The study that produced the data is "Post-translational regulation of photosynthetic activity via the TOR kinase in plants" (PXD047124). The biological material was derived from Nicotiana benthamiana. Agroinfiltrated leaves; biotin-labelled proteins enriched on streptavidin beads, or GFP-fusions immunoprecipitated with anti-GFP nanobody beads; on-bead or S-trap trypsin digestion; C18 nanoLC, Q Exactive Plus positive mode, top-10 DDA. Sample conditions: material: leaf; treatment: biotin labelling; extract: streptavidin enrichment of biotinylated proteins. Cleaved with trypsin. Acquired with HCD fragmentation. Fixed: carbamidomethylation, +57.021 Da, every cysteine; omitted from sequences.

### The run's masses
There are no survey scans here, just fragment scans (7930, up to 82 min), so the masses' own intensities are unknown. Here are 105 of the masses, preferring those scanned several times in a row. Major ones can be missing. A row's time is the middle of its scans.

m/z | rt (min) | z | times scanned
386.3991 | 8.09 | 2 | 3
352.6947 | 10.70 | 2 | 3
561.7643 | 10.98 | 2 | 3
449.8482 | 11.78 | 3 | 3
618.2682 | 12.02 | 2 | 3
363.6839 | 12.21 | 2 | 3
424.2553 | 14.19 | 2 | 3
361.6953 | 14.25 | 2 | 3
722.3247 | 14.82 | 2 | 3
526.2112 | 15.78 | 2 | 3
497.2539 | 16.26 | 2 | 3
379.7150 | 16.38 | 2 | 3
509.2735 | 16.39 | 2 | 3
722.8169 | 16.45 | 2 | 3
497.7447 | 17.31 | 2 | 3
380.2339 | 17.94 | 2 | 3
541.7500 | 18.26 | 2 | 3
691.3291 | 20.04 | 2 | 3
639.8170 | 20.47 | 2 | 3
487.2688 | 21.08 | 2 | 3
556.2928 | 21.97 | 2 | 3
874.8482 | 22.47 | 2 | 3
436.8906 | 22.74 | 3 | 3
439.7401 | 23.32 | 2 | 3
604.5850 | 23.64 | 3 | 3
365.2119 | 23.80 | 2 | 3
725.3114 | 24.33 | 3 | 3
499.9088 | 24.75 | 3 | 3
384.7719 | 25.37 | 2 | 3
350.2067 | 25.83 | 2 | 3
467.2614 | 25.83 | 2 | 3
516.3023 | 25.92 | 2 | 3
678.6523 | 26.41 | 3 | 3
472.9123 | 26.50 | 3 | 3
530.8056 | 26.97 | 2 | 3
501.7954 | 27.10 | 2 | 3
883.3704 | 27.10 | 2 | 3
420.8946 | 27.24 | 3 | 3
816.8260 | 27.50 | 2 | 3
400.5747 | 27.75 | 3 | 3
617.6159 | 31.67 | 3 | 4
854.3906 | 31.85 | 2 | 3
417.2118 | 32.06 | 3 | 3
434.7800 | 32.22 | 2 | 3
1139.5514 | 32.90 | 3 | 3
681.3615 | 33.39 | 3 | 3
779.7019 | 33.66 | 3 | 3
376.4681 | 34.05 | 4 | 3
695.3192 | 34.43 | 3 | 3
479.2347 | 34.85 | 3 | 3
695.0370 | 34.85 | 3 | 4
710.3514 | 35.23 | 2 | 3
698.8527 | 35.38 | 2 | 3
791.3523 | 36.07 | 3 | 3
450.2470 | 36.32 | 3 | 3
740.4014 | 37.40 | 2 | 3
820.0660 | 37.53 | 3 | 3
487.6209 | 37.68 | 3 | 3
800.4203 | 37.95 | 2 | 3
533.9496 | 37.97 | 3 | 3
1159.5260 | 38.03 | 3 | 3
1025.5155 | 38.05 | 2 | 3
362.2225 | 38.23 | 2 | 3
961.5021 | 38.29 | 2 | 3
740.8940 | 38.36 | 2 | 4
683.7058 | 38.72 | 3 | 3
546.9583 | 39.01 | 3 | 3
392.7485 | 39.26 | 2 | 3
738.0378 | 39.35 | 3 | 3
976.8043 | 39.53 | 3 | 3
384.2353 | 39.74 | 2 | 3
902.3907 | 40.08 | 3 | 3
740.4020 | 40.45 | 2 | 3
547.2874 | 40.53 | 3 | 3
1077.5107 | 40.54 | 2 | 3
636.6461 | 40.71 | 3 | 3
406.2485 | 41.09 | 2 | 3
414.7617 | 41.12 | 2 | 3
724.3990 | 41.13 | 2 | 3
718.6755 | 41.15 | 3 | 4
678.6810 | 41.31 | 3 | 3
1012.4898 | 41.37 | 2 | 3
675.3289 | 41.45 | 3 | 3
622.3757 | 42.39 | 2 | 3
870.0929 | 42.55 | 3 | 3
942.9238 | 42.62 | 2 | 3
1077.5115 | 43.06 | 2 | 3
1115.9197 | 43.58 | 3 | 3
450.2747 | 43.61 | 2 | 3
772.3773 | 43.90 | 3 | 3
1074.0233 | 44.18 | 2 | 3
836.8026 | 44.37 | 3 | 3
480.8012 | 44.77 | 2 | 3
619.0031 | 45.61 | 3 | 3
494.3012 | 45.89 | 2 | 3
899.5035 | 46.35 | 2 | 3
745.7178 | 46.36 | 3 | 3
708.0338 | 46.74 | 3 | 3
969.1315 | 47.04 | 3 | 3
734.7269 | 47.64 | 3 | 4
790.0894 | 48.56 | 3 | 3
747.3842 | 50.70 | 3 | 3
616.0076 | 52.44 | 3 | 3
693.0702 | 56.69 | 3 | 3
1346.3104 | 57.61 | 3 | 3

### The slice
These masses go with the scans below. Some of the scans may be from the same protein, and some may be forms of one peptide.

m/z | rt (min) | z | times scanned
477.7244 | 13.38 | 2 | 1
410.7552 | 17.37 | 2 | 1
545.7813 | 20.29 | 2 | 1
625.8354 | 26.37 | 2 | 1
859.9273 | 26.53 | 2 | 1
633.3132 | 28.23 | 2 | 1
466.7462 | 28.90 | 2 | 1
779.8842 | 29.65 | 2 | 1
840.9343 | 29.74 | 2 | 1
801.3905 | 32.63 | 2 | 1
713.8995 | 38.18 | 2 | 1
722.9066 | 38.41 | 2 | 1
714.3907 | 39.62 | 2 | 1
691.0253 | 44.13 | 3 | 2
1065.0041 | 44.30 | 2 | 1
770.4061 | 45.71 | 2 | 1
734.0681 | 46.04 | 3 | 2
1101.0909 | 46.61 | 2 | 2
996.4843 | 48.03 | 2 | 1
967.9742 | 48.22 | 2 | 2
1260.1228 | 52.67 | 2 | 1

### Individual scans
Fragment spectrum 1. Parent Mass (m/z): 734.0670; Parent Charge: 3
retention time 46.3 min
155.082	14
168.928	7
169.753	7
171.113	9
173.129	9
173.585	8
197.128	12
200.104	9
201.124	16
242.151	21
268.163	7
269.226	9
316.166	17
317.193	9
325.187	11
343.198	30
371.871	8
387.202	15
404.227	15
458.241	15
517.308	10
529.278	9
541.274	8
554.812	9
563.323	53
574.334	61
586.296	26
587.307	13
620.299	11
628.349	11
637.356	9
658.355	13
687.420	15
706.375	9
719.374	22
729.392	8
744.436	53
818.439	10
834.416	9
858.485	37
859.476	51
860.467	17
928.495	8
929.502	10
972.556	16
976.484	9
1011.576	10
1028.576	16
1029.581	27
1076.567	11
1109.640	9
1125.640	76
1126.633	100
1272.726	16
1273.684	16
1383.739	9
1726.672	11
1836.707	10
Possible sequences: {"AAVTPAFAAQFPGLNGLGLSAAR": "very strong"}
Source protein: Germin-like protein (LOC104212873, A0A1U7VE07, Nicotiana sylvestris)
Fragment assignments: 155.082: int PG, 171.113: int AV, 173.129: int VT-CO, 200.104: int AQ, 201.124: int VT, 242.151: b3, 268.163: int PGL, 316.166: int PAF, 317.193: y3, 325.187: b4-H2O, 343.198: b4, 387.202: y4-NH3, 404.227: y4, 458.241: int PAFAA, 517.308: y5, 554.812: y12-NH3^2, 563.323: y12^2, 574.334: y6, 586.296: int PAFAAQ, 628.349: y13-NH3^2, 658.355: b7, 687.420: y7, 729.392: b8, 744.436: y8, 858.485: y9, 928.495: b10, 929.502: y19^2, 1011.576: y11-NH3, 1028.576: y11, 1125.640: y12, 1272.726: y13, 1383.739: y14-NH3

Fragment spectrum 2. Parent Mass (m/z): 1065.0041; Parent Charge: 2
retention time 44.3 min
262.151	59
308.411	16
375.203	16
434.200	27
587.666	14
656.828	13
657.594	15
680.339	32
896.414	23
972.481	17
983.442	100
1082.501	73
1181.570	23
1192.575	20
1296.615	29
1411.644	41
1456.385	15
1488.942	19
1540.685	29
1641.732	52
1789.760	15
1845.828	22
Possible sequences: {"GILGFTEDDVVSTDFVGDSR": "very strong"}
Source protein: Glyceraldehyde-3-phosphate dehydrogenase, cytosolic (GAPC, P09094, Nicotiana tabacum)
Fragment assignments: 262.151: y2, 434.200: y4, 680.339: y6, 896.414: y8, 983.442: y9, 1082.501: y10, 1181.570: y11, 1296.615: y12, 1411.644: y13, 1540.685: y14, 1641.732: y15, 1845.828: y17

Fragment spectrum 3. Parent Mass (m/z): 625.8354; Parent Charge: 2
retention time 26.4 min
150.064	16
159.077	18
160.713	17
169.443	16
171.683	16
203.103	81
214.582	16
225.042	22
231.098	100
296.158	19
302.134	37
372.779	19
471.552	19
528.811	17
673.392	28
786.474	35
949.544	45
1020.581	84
Possible sequences: {"TEAYLNEVALK": "strong"}
Source protein: BTB/POZ domain-containing protein At5g67385 (LOC104231149, A0A1U7X7E5, Nicotiana sylvestris)
Fragment assignments: 203.103: a2, 231.098: b2, 302.134: b3, 673.392: y6, 786.474: y7, 949.544: y8, 1020.581: y9

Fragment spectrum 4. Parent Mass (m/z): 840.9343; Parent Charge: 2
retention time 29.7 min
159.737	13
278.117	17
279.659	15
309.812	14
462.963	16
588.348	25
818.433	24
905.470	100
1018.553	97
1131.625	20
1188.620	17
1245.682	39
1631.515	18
Possible sequences: {"GTYNGGLLSTEAGTIAR": "strong"}
Source protein: SPX domain-containing membrane protein At4g22990-like isoform X1 (LOC104224471, A0A1U7W315, Nicotiana sylvestris)
Fragment assignments: 588.348: y6, 818.433: y8, 905.470: y9, 1018.553: y10, 1245.682: y13

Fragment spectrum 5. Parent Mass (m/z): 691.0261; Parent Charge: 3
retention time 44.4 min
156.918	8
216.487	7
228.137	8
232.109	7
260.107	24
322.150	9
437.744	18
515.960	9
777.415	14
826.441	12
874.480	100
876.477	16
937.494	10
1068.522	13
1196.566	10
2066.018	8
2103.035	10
Possible sequences: {"VCPSHILNFQPGEAFVVR with an M+1 precursor": "very weak"}
Source protein: a variant or close relative of Carbonic anhydrase, chloroplastic (P27141, Nicotiana tabacum), if the peptide is right
Fragment assignments: 232.109: a2, 260.107: b2, 322.150: int PSH, 437.744: y8^2, 777.415: y7, 874.480: y8, 1068.522: b9, 1196.566: b10

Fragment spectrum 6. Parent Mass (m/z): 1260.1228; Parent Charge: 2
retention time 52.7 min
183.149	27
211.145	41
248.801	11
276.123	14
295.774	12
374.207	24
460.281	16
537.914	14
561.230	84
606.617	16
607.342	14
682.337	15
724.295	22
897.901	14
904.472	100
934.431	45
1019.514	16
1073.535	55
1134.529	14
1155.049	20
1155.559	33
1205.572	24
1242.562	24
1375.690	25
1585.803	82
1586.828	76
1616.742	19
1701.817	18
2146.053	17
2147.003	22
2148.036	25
Possible sequences: {"PLYPGGSFDPLGLADDPEAFAELK": "strong"}
Source protein: a variant or close relative of Chlorophyll a-b binding protein 21, chloroplastic (CAB21, P27493, Nicotiana tabacum)
Fragment assignments: 183.149: a2, 211.145: b2, 374.207: b3, 460.281: y4, 561.230: int PGGSFD, 607.342: y5, 904.472: y8, 934.431: b9, 1019.514: y9, 1073.535: y21^2, 1134.529: y10, 1155.049: y22^2, 1155.559: y22^2 isotope, 1205.572: y11, 1375.690: y13, 1585.803: y15, 2146.053: y21

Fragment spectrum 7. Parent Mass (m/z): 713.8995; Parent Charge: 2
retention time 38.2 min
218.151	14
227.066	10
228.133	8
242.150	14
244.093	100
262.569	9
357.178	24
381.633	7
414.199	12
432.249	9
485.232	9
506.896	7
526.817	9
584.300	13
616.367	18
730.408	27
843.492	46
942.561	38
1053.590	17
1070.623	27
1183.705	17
Possible sequences: {"DQLQVLNALDVAK": "very strong"}
Source protein: Inorganic phosphate transporter 1-4-like (LOC104216802, A0A1U7VJX8, Nicotiana sylvestris)
Fragment assignments: 218.151: y2, 227.066: b2-NH3, 228.133: int QV, 242.150: int QL, 244.093: b2, 357.178: b3, 414.199: int NALD, 432.249: y4, 485.232: b4, 584.300: b5, 616.367: y6, 730.408: y7, 843.492: y8, 942.561: y9, 1053.590: y10-NH3, 1070.623: y10, 1183.705: y11

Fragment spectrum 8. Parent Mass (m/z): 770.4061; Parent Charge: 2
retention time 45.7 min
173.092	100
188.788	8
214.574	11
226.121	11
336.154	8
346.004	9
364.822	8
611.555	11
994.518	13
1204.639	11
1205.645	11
Possible sequences: {"VAGGPLGEVVDPLYPG": "weak"}
Source protein: Chlorophyll a-b binding protein 21, chloroplastic (CAB21, P27493, Nicotiana tabacum) (or a close relative), if the peptide is right
Fragment assignments: 173.092: y2, 336.154: y3, 994.518: b11, 1204.639: b13, 1205.645: b13 isotope

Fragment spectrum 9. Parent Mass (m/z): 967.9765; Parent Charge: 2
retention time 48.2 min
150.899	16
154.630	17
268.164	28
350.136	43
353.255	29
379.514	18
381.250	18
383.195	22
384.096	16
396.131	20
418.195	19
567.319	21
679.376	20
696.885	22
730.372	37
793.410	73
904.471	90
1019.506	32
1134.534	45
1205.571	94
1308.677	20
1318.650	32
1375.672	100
Against scan 6, this peptide measures about 584.29 Da lighter. Shared peaks include that scan's y8, y9, y10, y11 and y13. Moved by the same mass: that scan's b9 to 350.136 (b3 here).
Possible sequences: {"SFDPLGLADDPEAFAELK": "strong"}
Source protein: a variant or close relative of Chlorophyll a-b binding protein 21, chloroplastic (CAB21, P27493, Nicotiana tabacum)
Fragment assignments: 268.164: int PLG, 350.136: b3, 381.250: int PLGL, 383.195: int DPLG, 730.372: b7, 793.410: y15^2, 904.471: y8, 1019.506: y9, 1134.534: y10, 1205.571: y11, 1318.650: y12, 1375.672: y13

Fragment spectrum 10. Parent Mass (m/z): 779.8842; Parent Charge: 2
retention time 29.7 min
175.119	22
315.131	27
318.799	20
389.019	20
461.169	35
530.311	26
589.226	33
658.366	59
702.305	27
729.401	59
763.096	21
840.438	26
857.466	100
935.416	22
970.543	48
Possible sequences: {"(pyro)-QYADQIQAGALNQR": "very strong"}
Source protein: SPX domain-containing membrane protein At4g22990-like isoform X1 (LOC104224471, A0A1U7W315, Nicotiana sylvestris)
Fragment assignments: 175.119: y1, 315.131: int ADQ, 461.169: b4, 530.311: y4, 589.226: b5, 658.366: y6, 702.305: b6, 729.401: y7, 840.438: y8-NH3, 857.466: y8, 970.543: y9

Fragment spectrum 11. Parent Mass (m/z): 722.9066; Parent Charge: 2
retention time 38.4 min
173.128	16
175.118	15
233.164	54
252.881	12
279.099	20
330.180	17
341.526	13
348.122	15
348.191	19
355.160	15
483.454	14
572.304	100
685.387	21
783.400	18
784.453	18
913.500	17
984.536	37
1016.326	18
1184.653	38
Possible sequences: {"FISLAEVIPEQAK": "very strong"}
Source protein: BTB/POZ domain-containing protein At5g67385 (LOC104231149, A0A1U7X7E5, Nicotiana sylvestris)
Fragment assignments: 233.164: a2, 330.180: b3-H2O, 348.191: b3, 355.160: int PEQ, 572.304: y5, 685.387: y6, 784.453: y7, 913.500: y8, 984.536: y9, 1184.653: y11

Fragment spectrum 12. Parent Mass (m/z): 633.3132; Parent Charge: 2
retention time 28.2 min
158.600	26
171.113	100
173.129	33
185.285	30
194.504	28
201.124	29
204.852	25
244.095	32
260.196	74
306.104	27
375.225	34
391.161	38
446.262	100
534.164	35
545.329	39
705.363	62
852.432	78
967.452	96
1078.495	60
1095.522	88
Possible sequences: {"AVQDFCVADLK": "very strong"}
Source protein: Germin-like protein (LOC104212873, A0A1U7VE07, Nicotiana sylvestris)
Fragment assignments: 171.113: b2, 244.095: int QD, 260.196: y2, 375.225: y3, 391.161: int QDF, 446.262: y4, 545.329: y5, 705.363: y6, 852.432: y7, 967.452: y8, 1078.495: y9-NH3, 1095.522: y9

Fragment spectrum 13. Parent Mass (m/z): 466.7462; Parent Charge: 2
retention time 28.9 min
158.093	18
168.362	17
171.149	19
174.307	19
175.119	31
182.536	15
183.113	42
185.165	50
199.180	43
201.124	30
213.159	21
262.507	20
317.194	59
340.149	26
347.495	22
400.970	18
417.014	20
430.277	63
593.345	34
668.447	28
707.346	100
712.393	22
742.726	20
Possible sequences: {"(pyro)-QVEYLAAR": "very strong"}
Source protein: Cell division cycle and apoptosis regulator protein 1 (LOC104220793, A0A1U7VYJ3, Nicotiana sylvestris)
Fragment assignments: 158.093: y1-NH3, 175.119: y1, 183.113: a2, 317.194: y3, 340.149: b3, 430.277: y4, 593.345: y5

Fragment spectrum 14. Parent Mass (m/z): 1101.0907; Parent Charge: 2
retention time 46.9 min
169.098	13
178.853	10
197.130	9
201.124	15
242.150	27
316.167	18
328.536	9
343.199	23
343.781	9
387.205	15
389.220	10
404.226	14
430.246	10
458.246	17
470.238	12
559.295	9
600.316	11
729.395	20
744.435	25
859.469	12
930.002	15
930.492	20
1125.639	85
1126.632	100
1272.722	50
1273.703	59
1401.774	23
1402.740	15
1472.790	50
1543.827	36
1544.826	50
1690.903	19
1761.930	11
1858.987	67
Relative to scan 1, the neutral mass is about 0.99 Da heavier. The peaks in common include scan 1's b3, b4, b8, y4 and y8. Shifted by that mass, divided by the ion's charge: that scan's y9 to 859.469, y12 to 1126.632, y13 to 1273.703, y19^2 to 930.002.
Possible sequences: {"AAVTPAFAAQFPGLN(deam)GLGLSAAR": "very strong"}
Source protein: Germin-like protein (LOC104212873, A0A1U7VE07, Nicotiana sylvestris)
Fragment assignments: 169.098: int PA, 201.124: int VT, 242.150: b3, 316.167: int PAF, 343.199: b4, 387.205: y4-NH3, 404.226: y4, 729.395: b8, 744.435: y8, 859.469: y9, 930.002: y19^2, 1126.632: y12, 1273.703: y13, 1401.774: y14, 1472.790: y15, 1543.827: y16, 1544.826: y16 isotope, 1690.903: y17, 1761.930: y18, 1858.987: y19

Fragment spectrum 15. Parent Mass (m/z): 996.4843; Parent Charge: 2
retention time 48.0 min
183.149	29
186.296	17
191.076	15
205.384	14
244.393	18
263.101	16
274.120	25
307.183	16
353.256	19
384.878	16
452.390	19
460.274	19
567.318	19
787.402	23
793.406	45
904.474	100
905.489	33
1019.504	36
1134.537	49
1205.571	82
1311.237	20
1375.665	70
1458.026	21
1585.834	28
Against scan 9, this peptide measures about 57.02 Da heavier. Recurring here: that scan's y8, y9, y10, y11, y13 and y15^2. Moved by the same mass: that scan's b7 to 787.402 (b8 here).
Possible sequences: {"GSFDPLGLADDPEAFAELK": "strong"}
Source protein: a variant or close relative of Chlorophyll a-b binding protein 21, chloroplastic (CAB21, P27493, Nicotiana tabacum)
Fragment assignments: 263.101: int FD, 274.120: b3-H2O, 460.274: y4, 567.318: int PLGLAD, 787.402: b8, 793.406: y15^2, 904.474: y8, 1019.504: y9, 1134.537: y10, 1205.571: y11, 1375.665: y13, 1585.834: y15

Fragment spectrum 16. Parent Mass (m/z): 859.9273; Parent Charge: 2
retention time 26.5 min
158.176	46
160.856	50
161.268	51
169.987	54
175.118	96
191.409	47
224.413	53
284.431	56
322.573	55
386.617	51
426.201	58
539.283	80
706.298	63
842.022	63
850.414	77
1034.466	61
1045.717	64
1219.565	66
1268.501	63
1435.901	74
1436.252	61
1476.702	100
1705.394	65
Possible sequences: no reliable match

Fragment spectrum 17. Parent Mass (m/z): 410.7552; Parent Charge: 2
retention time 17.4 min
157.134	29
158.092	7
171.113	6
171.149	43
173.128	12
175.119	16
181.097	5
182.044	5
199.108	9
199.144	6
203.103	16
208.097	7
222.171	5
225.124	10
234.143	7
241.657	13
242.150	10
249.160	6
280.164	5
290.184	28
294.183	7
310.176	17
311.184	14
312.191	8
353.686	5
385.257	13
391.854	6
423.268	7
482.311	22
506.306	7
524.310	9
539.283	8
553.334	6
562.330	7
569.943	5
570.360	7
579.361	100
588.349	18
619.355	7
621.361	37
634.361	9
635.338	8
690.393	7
Possible sequences: {"LQPPPLR": "moderate"}
Source protein: Uncharacterized protein LOC104228725 (LOC104228725, A0A1U7WHX9, Nicotiana sylvestris), if the peptide is right
Fragment assignments: 158.092: y1-NH3, 175.119: y1, 225.124: b2-NH3, 241.657: y4^2, 242.150: b2, 290.184: y5^2, 385.257: y3, 482.311: y4, 562.330: y5-NH3, 579.361: y5, 690.393: y6-NH3

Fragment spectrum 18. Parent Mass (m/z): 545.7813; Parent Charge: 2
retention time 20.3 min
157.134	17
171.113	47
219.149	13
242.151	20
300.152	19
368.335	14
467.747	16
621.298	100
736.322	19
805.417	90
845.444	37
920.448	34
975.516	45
Possible sequences: {"AVALDPDYAR": "strong"}
Source protein: a variant or close relative of Vacuolar protein sorting-associated protein 41 homolog (LOC104235129, A0A1U7XBU0, Nicotiana sylvestris)
Fragment assignments: 171.113: b2, 242.151: b3, 621.298: y5, 736.322: y6, 920.448: y8

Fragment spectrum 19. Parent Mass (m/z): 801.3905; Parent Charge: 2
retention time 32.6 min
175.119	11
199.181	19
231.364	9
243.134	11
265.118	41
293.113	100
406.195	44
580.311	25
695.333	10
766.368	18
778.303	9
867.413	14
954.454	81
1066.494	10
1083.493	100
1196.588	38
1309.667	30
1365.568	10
Possible sequences: {"YELIQ(deam)STADYEIR": "very strong"}
Source protein: Heme-binding-like protein At3g10130, chloroplastic (LOC104241533, A0A1U7Y6B4, Nicotiana sylvestris)
Fragment assignments: 175.119: y1, 243.134: int EL, 265.118: a2, 293.113: b2, 406.195: b3, 580.311: y4, 695.333: y5, 766.368: y6, 867.413: y7, 954.454: y8, 1083.493: y9, 1196.588: y10, 1309.667: y11

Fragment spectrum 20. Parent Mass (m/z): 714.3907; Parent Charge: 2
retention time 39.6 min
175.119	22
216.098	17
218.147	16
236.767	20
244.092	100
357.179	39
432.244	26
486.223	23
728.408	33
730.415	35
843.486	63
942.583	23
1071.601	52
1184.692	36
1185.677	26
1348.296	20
Relative to scan 7, this peptide measures about 0.98 Da heavier. Recurring here: that scan's b2, b3, y2, y4, y7 and y8. Shifted by that mass: scan 7's b4 to 486.223, y10 to 1071.601, y11 to 1184.692.
Possible sequences: {"DQLQ(deam)VLNALDVAK": "very strong"}
Source protein: Inorganic phosphate transporter 1-4-like (LOC104216802, A0A1U7VJX8, Nicotiana sylvestris)
Fragment assignments: 216.098: a2, 218.147: y2, 244.092: b2, 357.179: b3, 432.244: y4, 486.223: b4, 730.415: y7, 843.486: y8, 1071.601: y10, 1184.692: y11

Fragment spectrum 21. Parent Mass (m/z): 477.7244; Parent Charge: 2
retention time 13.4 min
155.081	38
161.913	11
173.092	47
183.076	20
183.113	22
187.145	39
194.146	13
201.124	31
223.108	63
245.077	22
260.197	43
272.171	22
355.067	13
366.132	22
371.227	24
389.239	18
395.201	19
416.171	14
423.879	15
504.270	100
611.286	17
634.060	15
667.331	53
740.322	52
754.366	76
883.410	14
Possible sequences: unidentified

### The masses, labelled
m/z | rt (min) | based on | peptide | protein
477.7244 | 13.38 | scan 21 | no label | -
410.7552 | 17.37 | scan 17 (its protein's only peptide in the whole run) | LQPPPLR (uncertain) | Uncharacterized protein LOC104228725 (A0A1U7WHX9), if the peptide is right (rests on one peptide)
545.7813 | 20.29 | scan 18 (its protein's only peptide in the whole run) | AVALDPDYAR | a variant or close relative of Vacuolar protein sorting-associated protein 41 homolog (A0A1U7XBU0) (rests on one peptide)
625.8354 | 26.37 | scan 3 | TEAYLNEVALK | BTB/POZ domain-containing protein At5g67385 (A0A1U7X7E5)
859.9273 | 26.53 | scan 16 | no label | -
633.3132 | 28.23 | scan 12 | AVQDFCVADLK | Germin-like protein (A0A1U7VE07)
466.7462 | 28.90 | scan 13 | (pyro)-QVEYLAAR | Cell division cycle and apoptosis regulator protein 1 (A0A1U7VYJ3)
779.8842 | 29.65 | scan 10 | (pyro)-QYADQIQAGALNQR | SPX domain-containing membrane protein At4g22990-like isoform X1 (A0A1U7W315)
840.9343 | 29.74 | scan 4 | GTYNGGLLSTEAGTIAR | SPX domain-containing membrane protein At4g22990-like isoform X1 (A0A1U7W315)
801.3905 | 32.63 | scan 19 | YELIQ(deam)STADYEIR | Heme-binding-like protein At3g10130, chloroplastic (A0A1U7Y6B4)
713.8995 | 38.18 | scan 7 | DQLQVLNALDVAK | Inorganic phosphate transporter 1-4-like (A0A1U7VJX8)
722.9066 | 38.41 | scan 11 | FISLAEVIPEQAK | BTB/POZ domain-containing protein At5g67385 (A0A1U7X7E5)
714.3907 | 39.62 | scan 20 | DQLQ(deam)VLNALDVAK | Inorganic phosphate transporter 1-4-like (A0A1U7VJX8)
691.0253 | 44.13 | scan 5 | VCPSHILNFQPGEAFVVR with an M+1 precursor (only a guess) | a variant or close relative of Carbonic anhydrase, chloroplastic (P27141), if the peptide is right
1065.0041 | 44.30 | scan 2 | GILGFTEDDVVSTDFVGDSR | GAPC
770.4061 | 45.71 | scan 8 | VAGGPLGEVVDPLYPG (uncertain) | CAB21 (or a close relative), if the peptide is right
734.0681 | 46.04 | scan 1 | AAVTPAFAAQFPGLNGLGLSAAR | Germin-like protein (A0A1U7VE07)
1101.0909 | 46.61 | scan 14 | AAVTPAFAAQFPGLN(deam)GLGLSAAR | Germin-like protein (A0A1U7VE07)
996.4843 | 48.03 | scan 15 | GSFDPLGLADDPEAFAELK | a variant or close relative of CAB21
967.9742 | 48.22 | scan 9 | SFDPLGLADDPEAFAELK | a variant or close relative of CAB21
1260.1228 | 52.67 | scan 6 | PLYPGGSFDPLGLADDPEAFAELK | a variant or close relative of CAB21

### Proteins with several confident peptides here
- Scans 1, 12 and 14: 2 peptides of Germin-like protein (LOC104212873, A0A1U7VE07, Nicotiana sylvestris). These scans cover residues 18-28 and 66-88 of its 208 residues.
- Scans 3 and 11: 2 peptides of BTB/POZ domain-containing protein At5g67385 (LOC104231149, A0A1U7X7E5, Nicotiana sylvestris). These scans cover residues 140-150 and 414-426 of its 620 residues.
- Scans 4 and 10: 2 peptides of SPX domain-containing membrane protein At4g22990-like isoform X1 (LOC104224471, A0A1U7W315, Nicotiana sylvestris). These scans cover residues 32-45 and 633-649 of its 694 residues.
- Scans 6, 9 and 15: 3 peptides of Chlorophyll a-b binding protein 21, chloroplastic (CAB21, P27493, Nicotiana tabacum) or of its close relatives. Scan 8 may belong here too.